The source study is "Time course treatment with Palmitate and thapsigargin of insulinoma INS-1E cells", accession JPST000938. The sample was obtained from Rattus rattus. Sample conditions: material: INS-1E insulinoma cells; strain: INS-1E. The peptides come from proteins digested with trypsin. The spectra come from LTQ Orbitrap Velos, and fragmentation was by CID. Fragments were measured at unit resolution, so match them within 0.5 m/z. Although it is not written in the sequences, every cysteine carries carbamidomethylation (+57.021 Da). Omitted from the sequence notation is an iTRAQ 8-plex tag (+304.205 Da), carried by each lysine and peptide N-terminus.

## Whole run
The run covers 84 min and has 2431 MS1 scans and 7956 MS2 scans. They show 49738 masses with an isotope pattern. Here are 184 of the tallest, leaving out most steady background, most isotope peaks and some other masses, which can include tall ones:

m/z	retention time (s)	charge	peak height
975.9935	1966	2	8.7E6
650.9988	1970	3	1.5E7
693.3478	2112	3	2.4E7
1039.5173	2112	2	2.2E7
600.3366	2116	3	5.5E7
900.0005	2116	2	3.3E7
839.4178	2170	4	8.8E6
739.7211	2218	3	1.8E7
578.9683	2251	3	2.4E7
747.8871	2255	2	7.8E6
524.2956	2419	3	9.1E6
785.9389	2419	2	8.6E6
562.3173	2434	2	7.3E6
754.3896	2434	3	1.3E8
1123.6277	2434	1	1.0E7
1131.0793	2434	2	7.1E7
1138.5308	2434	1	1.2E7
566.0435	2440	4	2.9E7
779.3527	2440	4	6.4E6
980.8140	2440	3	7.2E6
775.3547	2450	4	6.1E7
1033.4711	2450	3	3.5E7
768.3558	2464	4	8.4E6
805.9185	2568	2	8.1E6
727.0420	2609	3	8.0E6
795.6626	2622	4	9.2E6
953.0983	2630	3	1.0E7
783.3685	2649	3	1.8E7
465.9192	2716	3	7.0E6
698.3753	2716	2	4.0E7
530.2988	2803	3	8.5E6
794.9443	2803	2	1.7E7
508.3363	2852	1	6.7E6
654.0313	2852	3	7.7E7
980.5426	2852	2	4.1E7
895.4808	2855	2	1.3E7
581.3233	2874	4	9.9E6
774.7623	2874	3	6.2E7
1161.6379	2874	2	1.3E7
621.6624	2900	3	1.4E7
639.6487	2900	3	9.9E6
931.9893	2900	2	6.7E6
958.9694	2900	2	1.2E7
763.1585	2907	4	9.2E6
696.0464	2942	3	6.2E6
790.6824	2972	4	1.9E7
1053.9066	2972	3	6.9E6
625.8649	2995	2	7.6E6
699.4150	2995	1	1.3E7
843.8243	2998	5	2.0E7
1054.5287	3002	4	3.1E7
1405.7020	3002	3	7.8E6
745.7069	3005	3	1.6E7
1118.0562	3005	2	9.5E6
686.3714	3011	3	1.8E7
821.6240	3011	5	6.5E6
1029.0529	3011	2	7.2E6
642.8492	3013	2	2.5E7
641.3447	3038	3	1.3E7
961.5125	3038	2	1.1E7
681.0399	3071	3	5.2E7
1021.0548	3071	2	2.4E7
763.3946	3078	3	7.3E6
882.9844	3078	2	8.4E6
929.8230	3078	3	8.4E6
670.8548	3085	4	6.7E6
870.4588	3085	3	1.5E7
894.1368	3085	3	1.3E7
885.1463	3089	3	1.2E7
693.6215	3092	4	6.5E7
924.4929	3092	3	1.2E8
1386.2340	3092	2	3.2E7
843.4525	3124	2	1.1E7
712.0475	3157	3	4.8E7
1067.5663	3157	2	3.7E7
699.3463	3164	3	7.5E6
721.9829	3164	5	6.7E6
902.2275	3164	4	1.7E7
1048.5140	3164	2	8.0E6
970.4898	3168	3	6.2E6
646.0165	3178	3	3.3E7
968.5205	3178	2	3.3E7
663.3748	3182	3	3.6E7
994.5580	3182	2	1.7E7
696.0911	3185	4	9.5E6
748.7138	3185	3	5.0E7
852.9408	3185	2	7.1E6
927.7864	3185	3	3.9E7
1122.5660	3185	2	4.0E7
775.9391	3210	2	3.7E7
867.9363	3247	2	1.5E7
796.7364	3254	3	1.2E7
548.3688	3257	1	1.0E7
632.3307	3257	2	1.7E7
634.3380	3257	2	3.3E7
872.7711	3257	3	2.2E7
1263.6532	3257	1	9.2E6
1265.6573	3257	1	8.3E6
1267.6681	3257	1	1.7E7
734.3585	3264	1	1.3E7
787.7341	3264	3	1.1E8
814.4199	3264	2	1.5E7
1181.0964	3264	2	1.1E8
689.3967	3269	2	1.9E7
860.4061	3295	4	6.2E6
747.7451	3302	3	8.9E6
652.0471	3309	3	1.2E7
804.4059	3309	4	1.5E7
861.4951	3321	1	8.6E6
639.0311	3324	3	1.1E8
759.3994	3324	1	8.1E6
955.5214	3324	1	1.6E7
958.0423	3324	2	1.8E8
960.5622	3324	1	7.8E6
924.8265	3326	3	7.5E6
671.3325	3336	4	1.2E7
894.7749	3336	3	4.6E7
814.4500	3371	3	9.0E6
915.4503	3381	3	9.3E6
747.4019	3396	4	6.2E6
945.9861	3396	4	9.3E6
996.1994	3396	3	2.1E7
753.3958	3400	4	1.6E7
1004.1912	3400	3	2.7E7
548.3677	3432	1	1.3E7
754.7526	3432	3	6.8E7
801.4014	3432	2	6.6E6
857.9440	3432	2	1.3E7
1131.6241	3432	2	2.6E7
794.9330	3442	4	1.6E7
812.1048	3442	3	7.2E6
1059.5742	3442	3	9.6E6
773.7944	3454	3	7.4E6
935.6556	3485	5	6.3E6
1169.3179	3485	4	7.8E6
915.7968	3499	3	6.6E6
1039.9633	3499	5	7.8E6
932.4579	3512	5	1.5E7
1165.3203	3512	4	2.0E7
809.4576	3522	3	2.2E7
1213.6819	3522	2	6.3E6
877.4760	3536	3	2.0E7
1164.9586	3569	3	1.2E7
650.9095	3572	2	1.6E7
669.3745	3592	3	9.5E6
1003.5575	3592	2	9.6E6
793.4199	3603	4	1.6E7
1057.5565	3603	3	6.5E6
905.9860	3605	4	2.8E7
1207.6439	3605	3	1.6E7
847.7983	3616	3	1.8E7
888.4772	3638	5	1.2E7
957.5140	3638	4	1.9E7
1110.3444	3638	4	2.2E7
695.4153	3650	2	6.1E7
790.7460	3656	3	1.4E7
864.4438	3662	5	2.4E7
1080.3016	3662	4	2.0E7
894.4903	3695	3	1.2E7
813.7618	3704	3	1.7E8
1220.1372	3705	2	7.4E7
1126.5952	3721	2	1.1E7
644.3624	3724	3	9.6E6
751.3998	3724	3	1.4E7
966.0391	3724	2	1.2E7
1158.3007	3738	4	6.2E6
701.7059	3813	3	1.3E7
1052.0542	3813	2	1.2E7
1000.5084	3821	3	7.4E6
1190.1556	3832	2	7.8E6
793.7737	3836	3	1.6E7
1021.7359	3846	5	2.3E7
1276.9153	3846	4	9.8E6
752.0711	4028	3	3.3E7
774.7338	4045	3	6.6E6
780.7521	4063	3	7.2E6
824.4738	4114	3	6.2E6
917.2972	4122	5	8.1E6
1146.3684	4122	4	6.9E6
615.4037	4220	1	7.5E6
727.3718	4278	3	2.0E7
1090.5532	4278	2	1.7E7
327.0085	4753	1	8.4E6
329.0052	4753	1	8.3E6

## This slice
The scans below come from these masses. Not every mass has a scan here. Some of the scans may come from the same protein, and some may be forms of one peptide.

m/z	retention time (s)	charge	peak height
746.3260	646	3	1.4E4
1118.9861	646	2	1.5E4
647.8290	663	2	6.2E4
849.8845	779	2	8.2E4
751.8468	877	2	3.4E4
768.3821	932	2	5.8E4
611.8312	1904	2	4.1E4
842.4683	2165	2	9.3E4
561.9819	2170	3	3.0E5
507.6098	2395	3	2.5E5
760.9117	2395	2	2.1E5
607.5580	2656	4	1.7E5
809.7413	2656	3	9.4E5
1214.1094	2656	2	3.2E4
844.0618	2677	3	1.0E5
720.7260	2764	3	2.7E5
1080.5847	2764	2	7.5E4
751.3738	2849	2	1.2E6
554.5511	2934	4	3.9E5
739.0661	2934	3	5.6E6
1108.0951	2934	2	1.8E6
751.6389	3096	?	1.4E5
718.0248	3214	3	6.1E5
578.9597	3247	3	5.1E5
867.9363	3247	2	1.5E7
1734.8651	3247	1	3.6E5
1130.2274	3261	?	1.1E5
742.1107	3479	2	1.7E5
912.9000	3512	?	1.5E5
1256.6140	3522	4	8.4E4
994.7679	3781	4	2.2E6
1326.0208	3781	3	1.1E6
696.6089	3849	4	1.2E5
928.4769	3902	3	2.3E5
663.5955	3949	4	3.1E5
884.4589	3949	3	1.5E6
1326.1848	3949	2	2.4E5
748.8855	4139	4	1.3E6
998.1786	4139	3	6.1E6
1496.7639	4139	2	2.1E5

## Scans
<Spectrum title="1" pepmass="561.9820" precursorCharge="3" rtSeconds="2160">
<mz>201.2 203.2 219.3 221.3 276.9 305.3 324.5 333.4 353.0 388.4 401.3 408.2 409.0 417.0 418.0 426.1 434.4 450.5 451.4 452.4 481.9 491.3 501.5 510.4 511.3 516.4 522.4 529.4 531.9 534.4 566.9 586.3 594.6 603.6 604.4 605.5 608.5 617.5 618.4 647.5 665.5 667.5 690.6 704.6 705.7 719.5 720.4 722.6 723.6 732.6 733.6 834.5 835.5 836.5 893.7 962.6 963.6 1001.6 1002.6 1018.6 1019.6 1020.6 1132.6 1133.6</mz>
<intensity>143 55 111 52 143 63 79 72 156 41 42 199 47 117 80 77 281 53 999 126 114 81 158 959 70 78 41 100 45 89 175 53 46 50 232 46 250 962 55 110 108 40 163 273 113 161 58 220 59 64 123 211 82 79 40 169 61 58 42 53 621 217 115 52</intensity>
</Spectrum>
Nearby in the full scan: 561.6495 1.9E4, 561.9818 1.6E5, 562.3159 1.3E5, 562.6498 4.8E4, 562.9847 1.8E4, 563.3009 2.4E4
Ions assigned:
  276.9 y2^2
  333.4 y3^2
  409.0 b5-18^2
  417.0 y5-18^2
  426.1 y5^2
  434.4 b1
  451.4 y1
  452.4 y1 M+1
  481.9 b6^2
  491.3 b2
  501.5 b7-18^2
  510.4 b7^2
  531.9 y7-18^2
  534.4 y2-18
  566.9 b8^2
  586.3 b3-18
  604.4 b3
  605.5 b3 M+1
  608.5 b9-18^2
  617.5 b9^2
  647.5 y3-18
  665.5 y3
  704.6 y4-18
  705.7 y4-18 M+1
  719.5 b4
  720.4 b4 M+1
  722.6 y4
  723.6 y4 M+1
  834.5 b5
  835.5 b5 M+1
  962.6 b6
  963.6 b6 M+1
  1001.6 b7-18
  1019.6 b7
  1020.6 b7 M+1
  1132.6 b8
  1133.6 b8 M+1
Putative peptide: EGLDDQGLTK
Chance of being right: 99%
Source protein: Polypyrimidine tract-binding protein 2 (Ptbp2, Q66H20, Rattus norvegicus)

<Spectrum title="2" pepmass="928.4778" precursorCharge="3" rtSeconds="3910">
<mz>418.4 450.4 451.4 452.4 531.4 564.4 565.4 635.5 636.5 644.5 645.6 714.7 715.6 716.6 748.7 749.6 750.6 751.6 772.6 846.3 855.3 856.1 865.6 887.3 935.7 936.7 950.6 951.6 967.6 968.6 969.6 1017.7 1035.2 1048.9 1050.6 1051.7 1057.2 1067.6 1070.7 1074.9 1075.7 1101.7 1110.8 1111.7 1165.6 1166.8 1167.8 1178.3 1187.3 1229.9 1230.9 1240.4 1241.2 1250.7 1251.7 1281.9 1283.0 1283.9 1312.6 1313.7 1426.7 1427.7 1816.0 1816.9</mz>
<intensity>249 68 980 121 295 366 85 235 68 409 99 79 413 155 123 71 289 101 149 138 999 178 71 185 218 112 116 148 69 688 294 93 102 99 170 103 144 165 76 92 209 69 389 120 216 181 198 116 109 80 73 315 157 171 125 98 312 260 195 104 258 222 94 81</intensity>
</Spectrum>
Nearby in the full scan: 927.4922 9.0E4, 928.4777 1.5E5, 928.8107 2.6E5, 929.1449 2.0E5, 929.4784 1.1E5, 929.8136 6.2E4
Ions assigned:
  418.4 b1
  451.4 y1
  452.4 y1 M+1
  531.4 b2
  644.5 b3
  645.6 b3 M+1
  715.6 b4
  716.6 b4 M+1
  772.6 b5
  935.7 b6
  936.7 b6 M+1
  1035.2 y14^2
  1050.6 b7
  1051.7 b7 M+1
  1070.7 y15^2
  1165.6 b8
  1166.8 b8 M+1
  1312.6 b9
  1313.7 b9 M+1
  1426.7 b10
  1427.7 b10 M+1
Putative peptide: LLLAGYDDFNCNIWDAM(+15.99)K
Chance of being right: 50%
Not ruled out: LLLAGYDDFNCNIW(+15.99)DAMK (35%)
Positional isomers that this scan does not fully resolve.
Source protein: Guanine nucleotide-binding protein G(I)/G(S)/G(T) subunit beta-2 (Gnb2, P54313, Rattus norvegicus)

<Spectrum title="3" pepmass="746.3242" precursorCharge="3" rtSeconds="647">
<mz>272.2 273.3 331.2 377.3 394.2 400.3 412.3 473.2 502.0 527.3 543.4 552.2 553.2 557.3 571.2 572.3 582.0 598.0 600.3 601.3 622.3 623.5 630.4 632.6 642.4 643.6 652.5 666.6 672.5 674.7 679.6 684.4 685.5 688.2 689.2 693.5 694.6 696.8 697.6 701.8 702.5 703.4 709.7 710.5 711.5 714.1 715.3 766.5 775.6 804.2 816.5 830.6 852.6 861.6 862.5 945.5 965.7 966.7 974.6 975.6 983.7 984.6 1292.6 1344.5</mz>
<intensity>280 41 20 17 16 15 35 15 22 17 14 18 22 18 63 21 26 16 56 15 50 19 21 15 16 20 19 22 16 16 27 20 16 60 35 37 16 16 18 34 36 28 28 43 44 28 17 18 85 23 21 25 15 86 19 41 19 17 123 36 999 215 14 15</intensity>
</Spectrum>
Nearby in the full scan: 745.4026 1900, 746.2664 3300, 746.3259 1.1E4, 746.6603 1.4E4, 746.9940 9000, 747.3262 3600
Ions assigned:
  272.2 y2
  502.0 b7^2
  622.3 b3
  623.5 b3 M+1
  688.2 y6
  689.2 y6 M+1
  693.5 b4
  694.6 b4 M+1
  702.5 b11-18^2
  711.5 b11^2
  775.6 b12^2
  804.2 b13^2
  816.5 y7
  830.6 b5
  861.6 b14^2
  945.5 b6
  974.6 y9 or b16-18^2
  983.7 b16^2
Putative peptide: STEAHDGTCSAQGDEDPR
Chance of being right: 99%
Source protein: Thioredoxin domain-containing protein 15 (Txndc15, Q5BJT4, Rattus norvegicus)

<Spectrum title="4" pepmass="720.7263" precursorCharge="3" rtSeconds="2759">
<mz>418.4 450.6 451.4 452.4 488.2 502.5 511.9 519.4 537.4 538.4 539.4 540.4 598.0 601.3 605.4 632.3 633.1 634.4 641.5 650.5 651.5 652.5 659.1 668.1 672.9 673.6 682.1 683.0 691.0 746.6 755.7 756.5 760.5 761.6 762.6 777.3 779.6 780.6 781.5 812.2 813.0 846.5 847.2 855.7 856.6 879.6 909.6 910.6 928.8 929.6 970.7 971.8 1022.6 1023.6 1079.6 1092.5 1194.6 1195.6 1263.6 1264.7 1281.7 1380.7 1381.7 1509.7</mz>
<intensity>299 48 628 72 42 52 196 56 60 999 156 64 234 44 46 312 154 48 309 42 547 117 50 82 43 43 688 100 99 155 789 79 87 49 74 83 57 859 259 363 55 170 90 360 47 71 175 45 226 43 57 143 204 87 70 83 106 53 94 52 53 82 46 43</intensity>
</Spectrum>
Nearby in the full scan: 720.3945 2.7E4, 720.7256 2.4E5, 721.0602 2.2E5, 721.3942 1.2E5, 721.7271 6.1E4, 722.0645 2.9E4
Ions assigned:
  418.4 b1
  451.4 y1
  452.4 y1 M+1
  511.9 b6^2
  519.4 b2
  538.4 y2
  539.4 y2 M+1
  598.0 b8^2
  632.3 b9-18^2
  641.5 b9^2
  651.5 y3
  652.5 y3 M+1
  682.1 b10-18^2
  746.6 b11-18^2
  755.7 b11^2
  762.6 y4-18
  780.6 y4
  812.2 b12^2
  846.5 b13-18^2
  855.7 b13^2
  879.6 y5
  909.6 b5
  910.6 b5 M+1
  1022.6 b6
  1023.6 b6 M+1
  1079.6 b7
  1194.6 b8
  1195.6 b8 M+1
  1281.7 b9
  1380.7 b10
  1381.7 b10 M+1
Putative peptide: ITDM(+15.99)QLGDSVEISK
Chance of being right: 99%
Source protein: Nuclear transcription factor, X-box binding 1 (Nfx1, A0ABK0M1C8, Rattus norvegicus)

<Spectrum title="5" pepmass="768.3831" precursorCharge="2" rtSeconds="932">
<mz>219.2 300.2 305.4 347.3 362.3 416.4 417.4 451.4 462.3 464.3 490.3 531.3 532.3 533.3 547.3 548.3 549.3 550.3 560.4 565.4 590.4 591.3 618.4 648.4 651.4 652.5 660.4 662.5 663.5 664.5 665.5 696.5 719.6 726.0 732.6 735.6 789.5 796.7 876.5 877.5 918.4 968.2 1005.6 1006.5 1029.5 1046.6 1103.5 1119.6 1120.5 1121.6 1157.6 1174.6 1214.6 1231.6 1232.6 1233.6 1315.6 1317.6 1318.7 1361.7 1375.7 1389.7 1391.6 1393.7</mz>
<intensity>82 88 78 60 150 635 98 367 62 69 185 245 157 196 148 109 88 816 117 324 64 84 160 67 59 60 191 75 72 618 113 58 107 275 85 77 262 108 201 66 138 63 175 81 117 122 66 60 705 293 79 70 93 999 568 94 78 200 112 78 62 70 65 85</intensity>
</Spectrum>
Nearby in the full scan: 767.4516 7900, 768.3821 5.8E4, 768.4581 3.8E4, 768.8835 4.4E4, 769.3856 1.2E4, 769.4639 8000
Ions assigned:
  362.3 b1
  416.4 y3
  417.4 y3 M+1
  462.3 a2
  490.3 b2
  531.3 y4
  590.4 a3
  618.4 b3
  660.4 y5
  719.6 a4
  789.5 y6
  876.5 b5
  877.5 b5 M+1
  918.4 y7
  1005.6 b6
  1006.5 b6 M+1
  1029.5 y8-17
  1046.6 y8
  1103.5 b7-17
  1120.5 b7
  1121.6 b7 M+1
  1157.6 y9-17
  1174.6 y9
  1361.7 b9
Putative peptide: GQQEEEDLQR
Chance of being right: 99%
Source protein: Ankyrin repeat domain 13 family, member D (Predicted) (Ankrd13d, A6HYX0, Rattus norvegicus)

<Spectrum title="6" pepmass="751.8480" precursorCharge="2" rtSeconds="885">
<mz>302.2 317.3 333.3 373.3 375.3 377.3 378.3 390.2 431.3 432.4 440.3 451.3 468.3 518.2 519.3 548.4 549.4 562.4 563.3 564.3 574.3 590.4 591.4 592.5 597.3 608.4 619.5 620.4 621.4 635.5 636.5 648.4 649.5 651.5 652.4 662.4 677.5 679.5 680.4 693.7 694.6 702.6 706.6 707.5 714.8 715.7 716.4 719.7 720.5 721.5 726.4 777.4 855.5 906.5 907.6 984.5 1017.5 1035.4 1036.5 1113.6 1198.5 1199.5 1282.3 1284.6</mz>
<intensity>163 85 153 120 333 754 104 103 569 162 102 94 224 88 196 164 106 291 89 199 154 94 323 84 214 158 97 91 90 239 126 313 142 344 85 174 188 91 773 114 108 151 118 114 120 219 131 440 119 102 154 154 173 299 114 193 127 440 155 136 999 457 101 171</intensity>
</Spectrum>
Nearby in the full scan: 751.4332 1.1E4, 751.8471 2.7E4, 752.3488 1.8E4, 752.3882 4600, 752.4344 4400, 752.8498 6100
Ions assigned:
  390.2 y3
  440.3 a1
  468.3 b1
  518.2 y8^2
  519.3 y4
  597.3 b2
  648.4 y5
  649.5 y5 M+1
  726.4 b3
  777.4 y6
  855.5 b4
  906.5 y7
  907.6 y7 M+1
  984.5 b5
  1017.5 y8-18
  1035.4 y8
  1036.5 y8 M+1
  1113.6 b6
Putative peptide: YEEEEEQSR
Chance of being right: 99%
Source protein: FACT complex subunit (Supt16h, D4A4J0, Rattus norvegicus)

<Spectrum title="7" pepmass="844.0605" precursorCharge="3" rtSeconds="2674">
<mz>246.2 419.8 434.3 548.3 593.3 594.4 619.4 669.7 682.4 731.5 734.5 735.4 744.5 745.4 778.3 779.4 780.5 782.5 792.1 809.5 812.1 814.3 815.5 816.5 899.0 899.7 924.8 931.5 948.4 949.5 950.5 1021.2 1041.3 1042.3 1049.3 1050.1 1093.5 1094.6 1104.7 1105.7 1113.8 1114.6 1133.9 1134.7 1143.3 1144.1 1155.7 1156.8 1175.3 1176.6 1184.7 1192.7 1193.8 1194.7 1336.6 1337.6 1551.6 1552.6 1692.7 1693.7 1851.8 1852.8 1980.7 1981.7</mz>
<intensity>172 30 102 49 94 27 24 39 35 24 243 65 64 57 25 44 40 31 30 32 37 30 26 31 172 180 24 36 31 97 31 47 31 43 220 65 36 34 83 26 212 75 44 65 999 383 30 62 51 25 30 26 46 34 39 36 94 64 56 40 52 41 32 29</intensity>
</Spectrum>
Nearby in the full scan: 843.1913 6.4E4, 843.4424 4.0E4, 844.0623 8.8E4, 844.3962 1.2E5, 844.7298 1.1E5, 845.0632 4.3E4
Ions assigned:
  246.2 y2
  419.8 y7^2
  434.3 b1
  548.3 b3
  593.3 y5-18
  619.4 b4
  682.4 y6
  734.5 b5
  735.4 b5 M+1
  782.5 y13-18^2
  899.0 y15^2
  931.5 b7-18
  949.5 b7
  950.5 b7 M+1
  1042.3 b16^2
  1049.3 y19^2
  1143.3 b18^2
  1692.7 b13
  1693.7 b13 M+1
Putative peptide: EGGADSQPEW(+31.99)ALDRAYSDAR
Chance of being right: 85%
Source protein: Transmembrane prolyl 4-hydroxylase (P4htm, A6I372, Rattus norvegicus)

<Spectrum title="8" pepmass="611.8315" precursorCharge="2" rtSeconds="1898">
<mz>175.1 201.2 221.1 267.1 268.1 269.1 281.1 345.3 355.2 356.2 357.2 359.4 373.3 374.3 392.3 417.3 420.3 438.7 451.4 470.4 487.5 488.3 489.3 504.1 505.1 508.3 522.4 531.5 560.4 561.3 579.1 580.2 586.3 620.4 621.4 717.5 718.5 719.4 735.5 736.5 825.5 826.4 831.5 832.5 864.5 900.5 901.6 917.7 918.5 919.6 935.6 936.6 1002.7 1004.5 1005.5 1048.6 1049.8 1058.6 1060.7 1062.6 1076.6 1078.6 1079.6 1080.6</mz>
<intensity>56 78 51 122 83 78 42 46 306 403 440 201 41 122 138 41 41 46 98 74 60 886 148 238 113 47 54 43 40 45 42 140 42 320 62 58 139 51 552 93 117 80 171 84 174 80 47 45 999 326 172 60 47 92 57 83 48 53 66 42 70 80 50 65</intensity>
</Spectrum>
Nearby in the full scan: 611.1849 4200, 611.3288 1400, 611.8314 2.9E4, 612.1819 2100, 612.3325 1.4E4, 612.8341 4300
Ions assigned:
  175.1 y1
  359.4 y3
  392.3 b1
  470.4 y4-18
  487.5 b2-18
  488.3 y4
  489.3 y4 M+1
  586.3 y5-17
  620.4 b3
  621.4 b3 M+1
  717.5 b4-18
  718.5 y6
  719.4 y6 M+1
  735.5 b4
  736.5 b4 M+1
  831.5 y7
  832.5 y7 M+1
  864.5 b5
  917.7 b6-18
  935.6 b6
  936.6 b6 M+1
  1048.6 b7
  1049.8 b7 M+1
Putative peptide: SIDDEALR
Chance of being right: 99%
Source protein: Myotubularin-related protein 9 (Mtmr9, A6K6G4, Rattus norvegicus)

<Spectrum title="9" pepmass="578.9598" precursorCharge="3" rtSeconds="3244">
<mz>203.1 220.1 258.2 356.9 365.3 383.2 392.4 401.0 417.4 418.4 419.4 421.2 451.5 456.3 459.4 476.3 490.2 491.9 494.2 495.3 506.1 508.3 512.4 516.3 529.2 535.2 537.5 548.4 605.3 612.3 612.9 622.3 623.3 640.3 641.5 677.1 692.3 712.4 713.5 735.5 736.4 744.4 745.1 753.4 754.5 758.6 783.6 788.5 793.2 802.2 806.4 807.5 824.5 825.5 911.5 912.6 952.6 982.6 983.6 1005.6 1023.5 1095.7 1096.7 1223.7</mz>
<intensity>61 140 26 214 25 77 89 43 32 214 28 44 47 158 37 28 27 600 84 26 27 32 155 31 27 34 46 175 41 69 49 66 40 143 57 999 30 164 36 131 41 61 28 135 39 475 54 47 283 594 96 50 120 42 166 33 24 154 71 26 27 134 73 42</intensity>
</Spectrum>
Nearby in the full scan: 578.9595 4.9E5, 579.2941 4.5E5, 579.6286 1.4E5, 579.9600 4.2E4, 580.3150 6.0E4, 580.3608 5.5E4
Ions assigned:
  220.1 y2
  356.9 b3^2
  365.3 y3-18
  383.2 y3
  392.4 b4^2
  418.4 b1
  419.4 b1 M+1
  456.3 b5^2
  491.9 b6^2
  494.2 y4-18
  512.4 y4 or y9^2
  537.5 a2
  548.4 b7^2
  622.3 y5-18
  640.3 y5
  677.1 b9^2
  712.4 b3
  713.5 b3 M+1
  753.4 y6
  754.5 y6 M+1
  758.6 b10^2
  783.6 b4
  793.2 b11-18^2
  802.2 b11^2
  806.4 y7-18
  807.5 y7-18 M+1
  824.5 y7
  825.5 y7 M+1
  911.5 b5
  912.6 b5 M+1
  952.6 y8
  982.6 b6
  983.6 b6 M+1
  1023.5 y9
  1095.7 b7
  1096.7 b7 M+1
  1223.7 b8
Putative peptide: LFM(+15.99)AQALQEYSN
Chance of being right: 99%
Source protein: Eukaryotic translation initiation factor 3 subunit H (Eif3h, Q6P9U8, Rattus norvegicus)

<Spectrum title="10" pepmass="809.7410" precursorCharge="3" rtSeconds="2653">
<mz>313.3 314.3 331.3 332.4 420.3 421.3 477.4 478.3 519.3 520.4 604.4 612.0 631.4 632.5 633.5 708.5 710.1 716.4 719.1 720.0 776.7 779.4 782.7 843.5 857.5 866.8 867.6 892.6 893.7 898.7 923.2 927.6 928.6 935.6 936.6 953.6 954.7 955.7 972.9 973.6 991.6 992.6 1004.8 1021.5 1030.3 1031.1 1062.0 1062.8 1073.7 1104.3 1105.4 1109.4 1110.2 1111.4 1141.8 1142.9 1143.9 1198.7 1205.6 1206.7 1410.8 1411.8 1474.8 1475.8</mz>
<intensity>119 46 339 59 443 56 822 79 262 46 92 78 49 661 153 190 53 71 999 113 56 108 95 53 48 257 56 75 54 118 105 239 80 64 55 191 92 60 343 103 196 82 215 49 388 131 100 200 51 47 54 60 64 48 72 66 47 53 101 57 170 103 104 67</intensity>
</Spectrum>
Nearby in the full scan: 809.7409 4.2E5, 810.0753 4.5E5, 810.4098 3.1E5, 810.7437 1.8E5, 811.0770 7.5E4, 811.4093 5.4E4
Ions assigned:
  313.3 y2-18
  331.3 y2
  420.3 b1
  421.3 b1 M+1
  477.4 y8^2
  519.3 b2
  520.4 b2 M+1
  604.4 a3
  612.0 y11^2
  632.5 b3
  633.5 b3 M+1
  710.1 y13-18^2
  716.4 y6-17
  719.1 y13^2
  776.7 y14^2
  898.7 y16^2
  935.6 y8-18
  953.6 y8
  954.7 y8 M+1
  991.6 b6 or b16^2
  1004.8 y18^2
  1205.6 b8 or y11-17
  1474.8 b11
  1475.8 b11 M+1
Putative peptide: DVIPM(+15.99)DTLGPDGYSTVDRR
Chance of being right: 90%
Source protein: Splicing regulator ARVCF (Arvcf, B4F7F3, Rattus norvegicus)

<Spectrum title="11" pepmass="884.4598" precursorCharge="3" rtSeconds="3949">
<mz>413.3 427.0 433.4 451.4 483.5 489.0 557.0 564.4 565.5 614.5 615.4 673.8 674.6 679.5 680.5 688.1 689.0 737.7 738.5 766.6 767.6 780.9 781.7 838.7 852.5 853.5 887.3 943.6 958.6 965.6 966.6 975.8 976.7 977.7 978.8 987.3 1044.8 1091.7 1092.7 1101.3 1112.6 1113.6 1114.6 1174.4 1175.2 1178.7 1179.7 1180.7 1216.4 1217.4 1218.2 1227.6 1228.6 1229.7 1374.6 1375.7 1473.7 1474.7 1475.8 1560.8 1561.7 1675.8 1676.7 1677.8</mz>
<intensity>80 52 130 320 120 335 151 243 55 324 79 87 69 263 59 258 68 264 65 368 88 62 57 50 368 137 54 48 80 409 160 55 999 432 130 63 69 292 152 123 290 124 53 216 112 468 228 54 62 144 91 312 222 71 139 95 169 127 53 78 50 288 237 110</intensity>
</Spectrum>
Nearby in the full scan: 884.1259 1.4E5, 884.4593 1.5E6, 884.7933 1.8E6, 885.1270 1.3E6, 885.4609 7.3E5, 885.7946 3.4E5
Ions assigned:
  433.4 b1
  451.4 y1
  483.5 b5^2
  489.0 y6^2
  557.0 b6^2
  564.4 y2
  614.5 b7^2
  679.5 y3
  680.5 y3 M+1
  688.1 b8^2
  737.7 b9^2
  766.6 y4
  767.6 y4 M+1
  780.9 b10^2
  838.7 b11^2
  852.5 b4
  853.5 b4 M+1
  943.6 b13^2
  958.6 y6-18
  965.6 b5
  966.6 b5 M+1
  976.7 y6
  977.7 y6 M+1
  987.3 b14^2
  1044.8 b15^2
  1091.7 y7
  1092.7 y7 M+1
  1101.3 b16^2 or y16-18^2
  1112.6 b6
  1113.6 b6 M+1
  1178.7 y8
  1179.7 y8 M+1
  1227.6 b7
  1228.6 b7 M+1
  1374.6 b8
  1375.7 b8 M+1
  1473.7 b9
  1474.7 b9 M+1
  1560.8 b10
  1561.7 b10 M+1
  1675.8 b11
  1676.7 b11 M+1
Putative peptide: QCCVLFDFVSDPLSDLK
Chance of being right: 99%
Source protein: Serine/threonine-protein phosphatase 2A 56 kDa regulatory subunit (Ppp2r5d, A0A8I6A6K6, Rattus norvegicus)

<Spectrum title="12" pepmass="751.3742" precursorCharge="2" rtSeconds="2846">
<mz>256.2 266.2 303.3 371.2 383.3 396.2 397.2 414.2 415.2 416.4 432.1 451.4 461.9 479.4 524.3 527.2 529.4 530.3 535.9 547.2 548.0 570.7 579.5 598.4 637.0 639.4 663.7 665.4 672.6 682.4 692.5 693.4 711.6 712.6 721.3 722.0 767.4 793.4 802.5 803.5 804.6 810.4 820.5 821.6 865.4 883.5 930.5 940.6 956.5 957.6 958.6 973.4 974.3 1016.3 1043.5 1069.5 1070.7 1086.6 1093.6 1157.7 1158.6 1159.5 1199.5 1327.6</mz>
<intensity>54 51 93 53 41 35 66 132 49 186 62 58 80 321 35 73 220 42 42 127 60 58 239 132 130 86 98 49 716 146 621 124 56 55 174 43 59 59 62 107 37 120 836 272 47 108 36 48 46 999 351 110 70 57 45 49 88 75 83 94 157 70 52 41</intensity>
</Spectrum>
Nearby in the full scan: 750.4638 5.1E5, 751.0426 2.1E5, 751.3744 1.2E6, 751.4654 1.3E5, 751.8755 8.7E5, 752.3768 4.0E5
Ions assigned: no assignments
Putative peptide: not identified

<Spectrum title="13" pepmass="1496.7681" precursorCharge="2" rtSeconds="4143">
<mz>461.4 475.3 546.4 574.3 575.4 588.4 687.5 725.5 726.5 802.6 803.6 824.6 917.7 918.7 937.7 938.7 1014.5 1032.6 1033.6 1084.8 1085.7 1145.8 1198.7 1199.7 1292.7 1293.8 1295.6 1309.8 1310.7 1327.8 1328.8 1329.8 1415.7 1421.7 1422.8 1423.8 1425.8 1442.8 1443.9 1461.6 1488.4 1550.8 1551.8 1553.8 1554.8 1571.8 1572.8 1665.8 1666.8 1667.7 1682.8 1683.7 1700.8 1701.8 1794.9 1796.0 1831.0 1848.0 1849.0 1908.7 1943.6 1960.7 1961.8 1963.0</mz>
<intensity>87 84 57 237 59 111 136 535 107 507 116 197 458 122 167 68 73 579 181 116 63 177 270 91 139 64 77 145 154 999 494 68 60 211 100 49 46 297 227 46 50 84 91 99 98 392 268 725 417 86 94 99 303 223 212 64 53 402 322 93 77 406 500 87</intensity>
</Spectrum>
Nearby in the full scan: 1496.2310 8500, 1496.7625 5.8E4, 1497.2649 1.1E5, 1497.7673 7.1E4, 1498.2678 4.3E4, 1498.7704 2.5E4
Ions assigned:
  461.4 b2
  475.3 y4
  546.4 a3
  574.3 b3
  575.4 b3 M+1
  588.4 y5
  687.5 b4
  725.5 y6
  726.5 y6 M+1
  802.6 b5
  803.6 b5 M+1
  824.6 y7
  917.7 b6
  918.7 b6 M+1
  937.7 y8
  938.7 y8 M+1
  1014.5 b7-18
  1032.6 b7
  1033.6 b7 M+1
  1084.8 y9
  1085.7 y9 M+1
  1145.8 b8
  1198.7 y10
  1199.7 y10 M+1
  1292.7 b9
  1293.8 b9 M+1
  1309.8 y11-18
  1310.7 y11-17
  1327.8 y11
  1328.8 y11 M+1
  1421.7 b10
  1422.8 b10 M+1
  1425.8 y12-17
  1442.8 y12
  1443.9 y12 M+1
  1550.8 b11
  1551.8 b11 M+1
  1553.8 y13-18
  1571.8 y13
  1572.8 y13 M+1
  1665.8 b12
  1666.8 b12 M+1
  1682.8 y14-18
  1683.7 y14-18 M+1
  1700.8 y14
  1701.8 y14 M+1
  1794.9 b13
  1796.0 b13 M+1
  1831.0 y15-17
  1848.0 y15
  1849.0 y15 M+1
Putative peptide: VGIIDDDIFEEDENFLVHLSNVR
Chance of being right: 99%
Source protein: Sodium/calcium exchanger 1 (Slc8a1, Q01728, Rattus norvegicus)

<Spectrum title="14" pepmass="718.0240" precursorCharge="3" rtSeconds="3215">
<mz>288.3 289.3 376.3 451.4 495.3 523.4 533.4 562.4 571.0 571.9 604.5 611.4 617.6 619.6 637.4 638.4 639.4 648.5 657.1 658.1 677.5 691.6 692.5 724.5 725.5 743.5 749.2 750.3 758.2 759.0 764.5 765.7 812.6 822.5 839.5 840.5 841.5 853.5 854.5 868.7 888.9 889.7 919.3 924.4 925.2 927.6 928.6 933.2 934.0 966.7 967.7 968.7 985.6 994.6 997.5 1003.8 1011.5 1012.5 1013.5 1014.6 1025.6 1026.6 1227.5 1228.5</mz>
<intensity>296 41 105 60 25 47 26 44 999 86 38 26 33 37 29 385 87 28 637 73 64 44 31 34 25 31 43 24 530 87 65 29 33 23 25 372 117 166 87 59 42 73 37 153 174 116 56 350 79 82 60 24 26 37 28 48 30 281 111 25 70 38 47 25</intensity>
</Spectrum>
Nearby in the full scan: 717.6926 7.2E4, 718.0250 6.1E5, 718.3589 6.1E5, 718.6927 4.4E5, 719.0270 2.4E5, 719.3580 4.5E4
Ions assigned:
  288.3 y2
  376.3 b1
  495.3 a2
  523.4 b2
  571.0 y9^2
  638.4 b3
  639.4 b3 M+1
  657.1 y11^2
  677.5 y5
  758.2 y13^2
  764.5 y6
  765.7 y6 M+1
  822.5 b5-18
  840.5 b5
  841.5 b5 M+1
  868.7 b13^2
  888.9 y15^2
  924.4 b14-18^2 or b14-17^2
  927.6 y7
  928.6 y7 M+1
  933.2 b14^2
  1012.5 b7
  1013.5 b7 M+1
Putative peptide: AFDSN(+0.98)GDGRYSFLELR
Chance of being right: 95%
Source protein: EF-hand calcium binding domain 14 (Efcab14, A0A8I5ZLM3, Rattus norvegicus)

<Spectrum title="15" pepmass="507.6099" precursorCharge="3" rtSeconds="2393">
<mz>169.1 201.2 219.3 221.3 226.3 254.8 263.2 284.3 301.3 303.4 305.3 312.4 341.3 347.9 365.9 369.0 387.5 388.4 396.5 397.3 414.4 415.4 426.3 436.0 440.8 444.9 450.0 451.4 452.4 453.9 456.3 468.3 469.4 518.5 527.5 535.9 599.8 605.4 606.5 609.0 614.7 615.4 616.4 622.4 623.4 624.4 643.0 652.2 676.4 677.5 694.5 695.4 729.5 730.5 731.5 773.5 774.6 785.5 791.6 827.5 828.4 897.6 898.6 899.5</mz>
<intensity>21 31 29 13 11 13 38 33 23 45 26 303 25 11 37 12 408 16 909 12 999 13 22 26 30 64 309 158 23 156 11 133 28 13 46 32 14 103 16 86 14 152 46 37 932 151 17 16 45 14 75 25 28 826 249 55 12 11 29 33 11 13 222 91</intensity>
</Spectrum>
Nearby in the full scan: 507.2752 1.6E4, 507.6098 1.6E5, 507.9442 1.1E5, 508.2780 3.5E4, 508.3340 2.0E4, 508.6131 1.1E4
Ions assigned:
  312.4 y3^2
  396.5 y5^2
  414.4 b4^2
  440.8 b5-18^2
  450.0 b5^2
  451.4 y1
  452.4 y1 M+1
  453.9 y6^2
  468.3 b1
  469.4 b1 M+1
  535.9 b7^2
  605.4 y3-18
  606.5 y3-18 M+1
  615.4 b2
  616.4 b2 M+1
  623.4 y3
  624.4 y3 M+1
  694.5 y4
  695.4 y4 M+1
  730.5 b3
  731.5 b3 M+1
  791.6 y5
  827.5 b4
  828.4 b4 M+1
  898.6 b5
  899.5 b5 M+1
Putative peptide: YFDPAN(+0.98)GK
Chance of being right: 95%
Source protein: Elongation factor 2 (Eef2, P05197, Rattus norvegicus)

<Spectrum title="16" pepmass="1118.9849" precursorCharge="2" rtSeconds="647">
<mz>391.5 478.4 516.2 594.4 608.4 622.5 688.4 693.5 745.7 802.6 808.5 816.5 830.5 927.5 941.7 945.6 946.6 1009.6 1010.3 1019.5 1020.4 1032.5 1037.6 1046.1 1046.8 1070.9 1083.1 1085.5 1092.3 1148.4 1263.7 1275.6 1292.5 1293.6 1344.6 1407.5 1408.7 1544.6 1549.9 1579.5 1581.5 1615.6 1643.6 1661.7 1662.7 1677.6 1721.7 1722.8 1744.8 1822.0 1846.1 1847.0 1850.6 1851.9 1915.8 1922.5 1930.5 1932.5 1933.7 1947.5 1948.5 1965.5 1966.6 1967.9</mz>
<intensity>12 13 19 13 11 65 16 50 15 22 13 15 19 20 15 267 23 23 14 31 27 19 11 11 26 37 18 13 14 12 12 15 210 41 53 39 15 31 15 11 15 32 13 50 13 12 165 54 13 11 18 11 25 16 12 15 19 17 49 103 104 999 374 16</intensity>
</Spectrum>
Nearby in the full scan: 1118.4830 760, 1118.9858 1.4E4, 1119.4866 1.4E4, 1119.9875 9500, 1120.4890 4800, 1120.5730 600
The same neutral mass as scan 3, at another charge and at about the same time. The peaks in common include scan 3's b3, b4 and b6.
Ions assigned:
  622.5 b3
  693.5 b4
  802.6 a5
  945.6 b6
  946.6 b6 M+1
  1292.5 y12
  1293.6 y12 M+1
  1407.5 y13
  1408.7 y13 M+1
  1544.6 y14
  1615.6 y15
  1721.7 b14
  1722.8 b14 M+1
  1850.6 b15
  1947.5 b16-18
  1948.5 b16-18 M+1
  1965.5 b16
  1966.6 b16 M+1
Putative peptide: STEAHDGTCSAQGDEDPR
Chance of being right: 99%
Source protein: Thioredoxin domain-containing protein 15 (Txndc15, Q5BJT4, Rattus norvegicus)

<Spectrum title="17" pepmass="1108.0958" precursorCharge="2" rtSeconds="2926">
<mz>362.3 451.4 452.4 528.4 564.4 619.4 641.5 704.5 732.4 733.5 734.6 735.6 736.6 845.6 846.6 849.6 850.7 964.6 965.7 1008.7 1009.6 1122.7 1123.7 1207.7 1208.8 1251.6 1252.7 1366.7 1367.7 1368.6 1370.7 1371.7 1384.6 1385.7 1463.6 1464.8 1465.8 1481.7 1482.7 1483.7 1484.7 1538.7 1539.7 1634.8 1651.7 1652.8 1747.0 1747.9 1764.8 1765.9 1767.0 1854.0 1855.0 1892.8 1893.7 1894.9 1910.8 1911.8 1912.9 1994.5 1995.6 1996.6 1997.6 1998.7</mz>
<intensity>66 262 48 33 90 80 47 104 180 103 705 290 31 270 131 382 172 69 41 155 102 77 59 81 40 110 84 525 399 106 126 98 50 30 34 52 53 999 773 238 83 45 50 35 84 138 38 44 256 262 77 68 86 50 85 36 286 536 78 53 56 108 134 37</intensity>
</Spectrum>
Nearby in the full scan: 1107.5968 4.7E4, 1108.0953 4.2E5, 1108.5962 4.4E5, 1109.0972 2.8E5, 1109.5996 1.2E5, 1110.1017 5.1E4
Ions assigned:
  362.3 b1
  451.4 y1
  452.4 y1 M+1
  564.4 y2
  619.4 b3
  704.5 a4
  732.4 b4
  733.5 b4 M+1
  734.6 y4
  735.6 y4 M+1
  845.6 b5
  846.6 b5 M+1
  849.6 y5
  850.7 y5 M+1
  964.6 y6
  965.7 y6 M+1
  1008.7 b6
  1009.6 b6 M+1
  1122.7 b7
  1123.7 b7 M+1
  1207.7 y8
  1208.8 y8 M+1
  1251.6 b8
  1252.7 b8 M+1
  1366.7 b9
  1367.7 b9 M+1
  1370.7 y9
  1371.7 y9 M+1
  1463.6 b10-18
  1464.8 b10-17
  1465.8 y10-18
  1481.7 b10
  1482.7 b10 M+1
  1538.7 b11
  1539.7 b11 M+1
  1634.8 b12-17
  1651.7 b12
  1747.0 b13-18
  1764.8 b13
  1765.9 b13 M+1
  1854.0 y13
  1855.0 y13 M+1
Putative peptide: GPCIIYNEDN(+0.98)GIIK
Chance of being right: 99%
Source protein: Large ribosomal subunit protein uL4 (Rpl4, P50878, Rattus norvegicus)

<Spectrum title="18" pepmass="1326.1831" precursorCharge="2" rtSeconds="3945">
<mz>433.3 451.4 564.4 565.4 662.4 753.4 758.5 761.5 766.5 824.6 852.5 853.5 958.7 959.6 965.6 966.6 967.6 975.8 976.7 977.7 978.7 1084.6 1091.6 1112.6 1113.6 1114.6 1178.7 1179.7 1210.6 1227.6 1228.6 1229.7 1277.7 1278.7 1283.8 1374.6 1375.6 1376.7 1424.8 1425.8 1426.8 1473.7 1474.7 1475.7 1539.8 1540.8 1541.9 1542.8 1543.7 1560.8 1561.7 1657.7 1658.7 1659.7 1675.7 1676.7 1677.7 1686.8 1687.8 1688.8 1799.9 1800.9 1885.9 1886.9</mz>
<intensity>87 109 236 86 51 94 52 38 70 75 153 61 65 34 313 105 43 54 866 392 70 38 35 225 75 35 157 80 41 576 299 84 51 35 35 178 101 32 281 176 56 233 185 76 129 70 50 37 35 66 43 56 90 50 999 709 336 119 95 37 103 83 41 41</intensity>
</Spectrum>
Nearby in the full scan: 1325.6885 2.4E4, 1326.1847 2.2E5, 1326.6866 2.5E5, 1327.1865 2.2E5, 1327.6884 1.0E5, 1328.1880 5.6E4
The same neutral mass as scan 11, in a different charge state and at about the same time. Shared peaks include scan 11's b10, b11, y1, y2, y4, y6, y7 and y8.
Ions assigned:
  433.3 b1
  451.4 y1
  564.4 y2
  662.4 y3-17
  753.4 b3
  761.5 y11-18^2
  766.5 y4
  852.5 b4
  853.5 b4 M+1
  958.7 y6-18
  965.6 b5
  966.6 b5 M+1
  976.7 y6
  977.7 y6 M+1
  1084.6 a6
  1091.6 y7
  1112.6 b6
  1113.6 b6 M+1
  1178.7 y8
  1179.7 y8 M+1
  1210.6 b7-17
  1227.6 b7
  1228.6 b7 M+1
  1277.7 y9
  1278.7 y9 M+1
  1374.6 b8
  1375.6 b8 M+1
  1424.8 y10
  1425.8 y10 M+1
  1473.7 b9
  1474.7 b9 M+1
  1539.8 y11
  1540.8 y11 M+1
  1560.8 b10
  1561.7 b10 M+1
  1657.7 b11-18
  1658.7 b11-17
  1659.7 b11-17 M+1
  1675.7 b11
  1676.7 b11 M+1
  1686.8 y12
  1687.8 y12 M+1
  1799.9 y13
  1800.9 y13 M+1
  1885.9 b13
  1886.9 b13 M+1
Putative peptide: QCCVLFDFVSDPLSDLK
Chance of being right: 99%
Source protein: Serine/threonine-protein phosphatase 2A 56 kDa regulatory subunit (Ppp2r5d, A0A8I6A6K6, Rattus norvegicus)

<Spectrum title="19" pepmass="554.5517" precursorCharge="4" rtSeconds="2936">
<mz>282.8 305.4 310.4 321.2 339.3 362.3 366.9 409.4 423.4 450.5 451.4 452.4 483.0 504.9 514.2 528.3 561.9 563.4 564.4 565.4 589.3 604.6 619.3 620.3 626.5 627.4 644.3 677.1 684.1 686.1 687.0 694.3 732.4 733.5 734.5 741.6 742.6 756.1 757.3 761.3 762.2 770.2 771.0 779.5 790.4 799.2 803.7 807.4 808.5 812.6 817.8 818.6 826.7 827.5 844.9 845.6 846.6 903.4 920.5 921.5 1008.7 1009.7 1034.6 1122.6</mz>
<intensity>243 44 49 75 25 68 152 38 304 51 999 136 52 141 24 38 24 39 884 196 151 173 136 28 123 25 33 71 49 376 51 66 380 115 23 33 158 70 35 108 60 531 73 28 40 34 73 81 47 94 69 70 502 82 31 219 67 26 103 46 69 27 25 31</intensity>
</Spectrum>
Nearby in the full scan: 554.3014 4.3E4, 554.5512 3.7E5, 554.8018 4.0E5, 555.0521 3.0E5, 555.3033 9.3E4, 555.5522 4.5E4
Same neutral mass as scan 17, in a different charge state and at about the same time. Recurring here: that scan's b1, b3, b4, b5, b6, b7, y1 and y2.
Ions assigned:
  282.8 y2^2
  339.3 y3^2
  362.3 b1
  366.9 b4^2
  423.4 b5^2
  451.4 y1
  452.4 y1 M+1
  504.9 b6^2
  561.9 b7^2
  564.4 y2
  565.4 y2 M+1
  604.6 y8^2
  619.3 b3
  620.3 b3 M+1
  626.5 b8^2
  686.1 y9^2
  732.4 b4
  733.5 b4 M+1
  742.6 y10^2
  770.2 b11^2
  799.2 y11^2
  826.7 b12^2
  845.6 b5
  846.6 b5 M+1
  1008.7 b6
  1009.7 b6 M+1
  1122.6 b7
Putative peptide: GPCIIYNEDN(+0.98)GIIK
Chance of being right: 95%
Source protein: Large ribosomal subunit protein uL4 (Rpl4, P50878, Rattus norvegicus)

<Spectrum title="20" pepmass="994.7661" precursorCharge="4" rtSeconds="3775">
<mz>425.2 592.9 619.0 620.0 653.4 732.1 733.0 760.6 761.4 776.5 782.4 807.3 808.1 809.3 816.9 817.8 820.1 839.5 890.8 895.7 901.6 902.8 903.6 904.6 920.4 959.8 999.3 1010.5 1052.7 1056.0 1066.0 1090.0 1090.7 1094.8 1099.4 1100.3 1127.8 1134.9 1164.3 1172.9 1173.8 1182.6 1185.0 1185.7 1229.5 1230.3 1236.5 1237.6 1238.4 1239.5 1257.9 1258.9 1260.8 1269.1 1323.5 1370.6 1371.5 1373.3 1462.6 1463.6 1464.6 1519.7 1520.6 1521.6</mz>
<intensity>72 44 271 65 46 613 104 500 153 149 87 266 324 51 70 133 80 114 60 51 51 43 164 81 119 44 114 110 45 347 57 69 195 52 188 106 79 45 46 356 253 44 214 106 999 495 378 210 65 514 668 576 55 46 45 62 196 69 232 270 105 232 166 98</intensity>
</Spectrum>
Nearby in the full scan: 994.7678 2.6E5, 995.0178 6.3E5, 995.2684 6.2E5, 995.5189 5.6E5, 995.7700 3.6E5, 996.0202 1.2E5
Ions assigned:
  425.2 y3
  592.9 b8^2
  619.0 y10^2
  653.4 y5
  732.1 y12^2
  760.6 y13^2
  782.4 y6
  807.3 b12^2
  816.9 y14^2
  903.6 b5
  904.6 b5 M+1
  999.3 b16^2
  1010.5 y8
  1056.0 b17^2
  1099.4 b18^2
  1172.9 b19^2
  1229.5 b20^2
  1236.5 y10
  1237.6 y10 M+1
  1257.9 b21^2
  1462.6 y12
  1519.7 y13
  1520.6 y13 M+1
Putative peptide: IQDEIPALSVSRPQTGLSFLGPEPEDLEDLYSR
Chance of being right: 99%
Source protein: 26S proteasome regulatory subunit 6B (Psmc4, Q63570, Rattus norvegicus)

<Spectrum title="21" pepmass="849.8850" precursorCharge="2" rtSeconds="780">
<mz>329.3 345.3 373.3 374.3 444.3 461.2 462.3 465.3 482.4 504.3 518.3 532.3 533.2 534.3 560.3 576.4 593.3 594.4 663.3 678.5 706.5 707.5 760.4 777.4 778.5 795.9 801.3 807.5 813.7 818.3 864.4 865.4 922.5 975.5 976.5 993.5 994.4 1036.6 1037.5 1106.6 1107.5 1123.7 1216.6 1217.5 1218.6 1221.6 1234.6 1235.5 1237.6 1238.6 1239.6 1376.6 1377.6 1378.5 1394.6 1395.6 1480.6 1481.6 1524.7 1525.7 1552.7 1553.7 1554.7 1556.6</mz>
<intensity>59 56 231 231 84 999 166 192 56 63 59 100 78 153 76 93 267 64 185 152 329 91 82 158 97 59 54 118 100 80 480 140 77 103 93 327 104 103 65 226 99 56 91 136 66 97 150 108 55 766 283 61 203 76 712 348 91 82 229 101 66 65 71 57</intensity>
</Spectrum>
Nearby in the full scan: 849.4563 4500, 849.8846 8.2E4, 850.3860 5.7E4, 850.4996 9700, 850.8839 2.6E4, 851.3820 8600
Ions assigned:
  444.3 y4-17
  461.2 y4
  462.3 y4 M+1
  465.3 b1
  576.4 b2-17 or y5
  593.3 b2
  594.4 b2 M+1
  663.3 y6
  678.5 a3
  706.5 b3
  707.5 b3 M+1
  760.4 y7-17
  777.4 y7
  778.5 y7 M+1
  807.5 a4
  818.3 b4-17
  864.4 y8
  865.4 y8 M+1
  922.5 b5
  975.5 y9-18
  993.5 y9
  994.4 y9 M+1
  1036.6 b6
  1037.5 b6 M+1
  1106.6 y10
  1107.5 y10 M+1
  1123.7 b7
  1216.6 y11-18
  1217.5 y11-17
  1218.6 y11-17 M+1
  1221.6 b8-17
  1234.6 y11
  1235.5 y11 M+1
  1238.6 b8
  1239.6 b8 M+1
  1524.7 b11
  1525.7 b11 M+1
Putative peptide: CQLESNSDGNDR
Chance of being right: 99%
Source protein: tRNA methyltransferase 10 homolog A (Trmt10a, Q4KLI2, Rattus norvegicus)

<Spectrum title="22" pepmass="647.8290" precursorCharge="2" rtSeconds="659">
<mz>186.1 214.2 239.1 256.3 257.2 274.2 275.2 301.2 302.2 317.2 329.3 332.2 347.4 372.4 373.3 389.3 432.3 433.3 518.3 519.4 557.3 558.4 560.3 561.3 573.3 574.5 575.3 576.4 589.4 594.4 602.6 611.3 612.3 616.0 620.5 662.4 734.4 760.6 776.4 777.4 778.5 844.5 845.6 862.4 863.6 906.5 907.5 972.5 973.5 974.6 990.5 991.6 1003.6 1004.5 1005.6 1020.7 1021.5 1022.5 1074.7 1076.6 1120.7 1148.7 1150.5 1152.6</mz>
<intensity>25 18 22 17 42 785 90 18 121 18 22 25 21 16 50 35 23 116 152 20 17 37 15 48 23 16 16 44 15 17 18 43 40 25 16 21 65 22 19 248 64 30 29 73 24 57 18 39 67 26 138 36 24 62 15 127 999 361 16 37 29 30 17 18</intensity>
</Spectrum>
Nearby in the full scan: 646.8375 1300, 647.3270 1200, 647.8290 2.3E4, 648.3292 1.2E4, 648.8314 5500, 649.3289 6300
Ions assigned:
  257.2 y2-17
  274.2 y2
  389.3 y3
  433.3 b1
  518.3 y4
  519.4 y4 M+1
  561.3 b2
  662.4 b3
  734.4 y6
  777.4 b4
  778.5 b4 M+1
  844.5 y7-18
  862.4 y7
  863.6 y7 M+1
  906.5 b5
  907.5 b5 M+1
  1003.6 b6-18
  1004.5 b6-17
  1005.6 b6-17 M+1
  1021.5 b6
  1022.5 b6 M+1
  1120.7 b7
Putative peptide: QQTDEDVR
Chance of being right: 99%
Source protein: CUGBP Elav-like family member 3 (Celf3, A0A8I6AGJ7, Rattus norvegicus)

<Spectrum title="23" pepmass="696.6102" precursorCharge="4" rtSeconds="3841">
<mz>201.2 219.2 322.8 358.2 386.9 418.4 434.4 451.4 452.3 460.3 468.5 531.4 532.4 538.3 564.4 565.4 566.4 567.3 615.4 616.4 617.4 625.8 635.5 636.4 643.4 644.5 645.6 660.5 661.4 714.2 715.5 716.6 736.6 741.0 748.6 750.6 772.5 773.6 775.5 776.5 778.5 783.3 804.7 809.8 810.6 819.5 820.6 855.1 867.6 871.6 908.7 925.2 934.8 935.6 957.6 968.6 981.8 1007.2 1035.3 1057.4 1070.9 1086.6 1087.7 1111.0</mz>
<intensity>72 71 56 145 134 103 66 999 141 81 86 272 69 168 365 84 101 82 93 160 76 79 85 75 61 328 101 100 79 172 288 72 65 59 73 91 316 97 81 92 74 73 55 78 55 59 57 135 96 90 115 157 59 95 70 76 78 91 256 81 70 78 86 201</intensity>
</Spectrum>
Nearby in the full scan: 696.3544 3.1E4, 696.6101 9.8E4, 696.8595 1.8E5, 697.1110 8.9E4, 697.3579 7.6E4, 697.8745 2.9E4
Ions assigned:
  386.9 b5^2
  418.4 b1
  451.4 y1
  452.3 y1 M+1
  468.5 b6^2
  531.4 b2
  532.4 b2 M+1
  616.4 a3
  644.5 b3
  645.6 b3 M+1
  714.2 b10^2
  715.5 b4
  716.6 b4 M+1
  736.6 y9^2
  772.5 b5
  773.6 b5 M+1
  809.8 y10^2
  867.6 y11^2
  925.2 y12^2
  935.6 b6
  1035.3 y14^2
Putative peptide: LLLAGYDDFNCNIWDAM(+15.99)K
Chance of being right: 80%
Not ruled out: LLLAGYDDFNCNIW(+15.99)DAMK (10%)
Positional isomers that this scan does not fully resolve.
Source protein: Guanine nucleotide-binding protein G(I)/G(S)/G(T) subunit beta-2 (Gnb2, P54313, Rattus norvegicus)

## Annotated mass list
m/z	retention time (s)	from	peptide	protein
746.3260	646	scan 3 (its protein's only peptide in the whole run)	STEAHDGTCSAQGDEDPR	Txndc15 (rests on one peptide)
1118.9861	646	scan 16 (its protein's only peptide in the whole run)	STEAHDGTCSAQGDEDPR	Txndc15 (rests on one peptide)
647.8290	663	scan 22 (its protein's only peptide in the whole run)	QQTDEDVR	Celf3 (rests on one peptide)
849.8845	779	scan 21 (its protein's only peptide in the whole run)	CQLESNSDGNDR	Trmt10a (rests on one peptide)
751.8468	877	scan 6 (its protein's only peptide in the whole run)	YEEEEEQSR	Supt16h (rests on one peptide)
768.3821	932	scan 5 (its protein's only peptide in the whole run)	GQQEEEDLQR	Ankrd13d (rests on one peptide)
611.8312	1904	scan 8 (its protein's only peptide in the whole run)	SIDDEALR	Mtmr9 (rests on one peptide)
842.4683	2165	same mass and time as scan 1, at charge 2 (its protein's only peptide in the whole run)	EGLDDQGLTK	Ptbp2 (rests on one peptide)
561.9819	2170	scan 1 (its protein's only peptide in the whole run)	EGLDDQGLTK	Ptbp2 (rests on one peptide)
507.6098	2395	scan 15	YFDPAN(+0.98)GK	Eef2
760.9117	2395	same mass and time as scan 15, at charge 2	YFDPAN(+0.98)GK	Eef2
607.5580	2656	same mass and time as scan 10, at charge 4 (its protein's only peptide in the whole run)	DVIPM(+15.99)DTLGPDGYSTVDRR	Arvcf (rests on one peptide)
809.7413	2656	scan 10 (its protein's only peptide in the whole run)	DVIPM(+15.99)DTLGPDGYSTVDRR	Arvcf (rests on one peptide)
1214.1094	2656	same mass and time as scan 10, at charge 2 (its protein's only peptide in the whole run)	DVIPM(+15.99)DTLGPDGYSTVDRR	Arvcf (rests on one peptide)
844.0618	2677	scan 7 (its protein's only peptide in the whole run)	EGGADSQPEW(+31.99)ALDRAYSDAR	P4htm (rests on one peptide)
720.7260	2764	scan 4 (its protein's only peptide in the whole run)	ITDM(+15.99)QLGDSVEISK	Nfx1 (rests on one peptide)
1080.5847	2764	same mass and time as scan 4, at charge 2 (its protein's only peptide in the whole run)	ITDM(+15.99)QLGDSVEISK	Nfx1 (rests on one peptide)
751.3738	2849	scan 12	not assigned	-
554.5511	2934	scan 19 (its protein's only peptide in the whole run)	GPCIIYNEDN(+0.98)GIIK	Rpl4 (rests on one peptide)
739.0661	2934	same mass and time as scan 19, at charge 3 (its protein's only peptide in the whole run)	GPCIIYNEDN(+0.98)GIIK	Rpl4 (rests on one peptide)
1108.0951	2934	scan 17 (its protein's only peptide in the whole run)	GPCIIYNEDN(+0.98)GIIK	Rpl4 (rests on one peptide)
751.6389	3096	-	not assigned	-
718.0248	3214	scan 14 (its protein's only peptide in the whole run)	AFDSN(+0.98)GDGRYSFLELR	Efcab14 (rests on one peptide)
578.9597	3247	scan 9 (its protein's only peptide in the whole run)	LFM(+15.99)AQALQEYSN	Eif3h (rests on one peptide)
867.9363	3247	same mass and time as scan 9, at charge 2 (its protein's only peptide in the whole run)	LFM(+15.99)AQALQEYSN	Eif3h (rests on one peptide)
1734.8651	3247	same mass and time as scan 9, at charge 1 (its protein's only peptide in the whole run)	LFM(+15.99)AQALQEYSN	Eif3h (rests on one peptide)
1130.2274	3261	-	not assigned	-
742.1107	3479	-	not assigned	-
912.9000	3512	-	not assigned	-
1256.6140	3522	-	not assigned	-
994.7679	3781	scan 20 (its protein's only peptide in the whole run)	IQDEIPALSVSRPQTGLSFLGPEPEDLEDLYSR	Psmc4 (rests on one peptide)
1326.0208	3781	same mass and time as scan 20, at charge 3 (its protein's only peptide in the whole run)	IQDEIPALSVSRPQTGLSFLGPEPEDLEDLYSR	Psmc4 (rests on one peptide)
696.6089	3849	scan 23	LLLAGYDDFNCNIWDAM(+15.99)K (site uncertain)	Gnb2
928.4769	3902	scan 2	LLLAGYDDFNCNIWDAM(+15.99)K (site uncertain)	Gnb2
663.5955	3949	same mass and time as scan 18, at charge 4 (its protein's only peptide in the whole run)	QCCVLFDFVSDPLSDLK	Ppp2r5d (rests on one peptide)
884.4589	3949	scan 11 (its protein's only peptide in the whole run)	QCCVLFDFVSDPLSDLK	Ppp2r5d (rests on one peptide)
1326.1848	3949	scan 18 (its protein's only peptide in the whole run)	QCCVLFDFVSDPLSDLK	Ppp2r5d (rests on one peptide)
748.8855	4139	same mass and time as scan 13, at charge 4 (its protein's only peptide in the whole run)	VGIIDDDIFEEDENFLVHLSNVR	Slc8a1 (rests on one peptide)
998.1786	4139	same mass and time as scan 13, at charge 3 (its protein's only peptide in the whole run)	VGIIDDDIFEEDENFLVHLSNVR	Slc8a1 (rests on one peptide)
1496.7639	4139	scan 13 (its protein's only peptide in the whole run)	VGIIDDDIFEEDENFLVHLSNVR	Slc8a1 (rests on one peptide)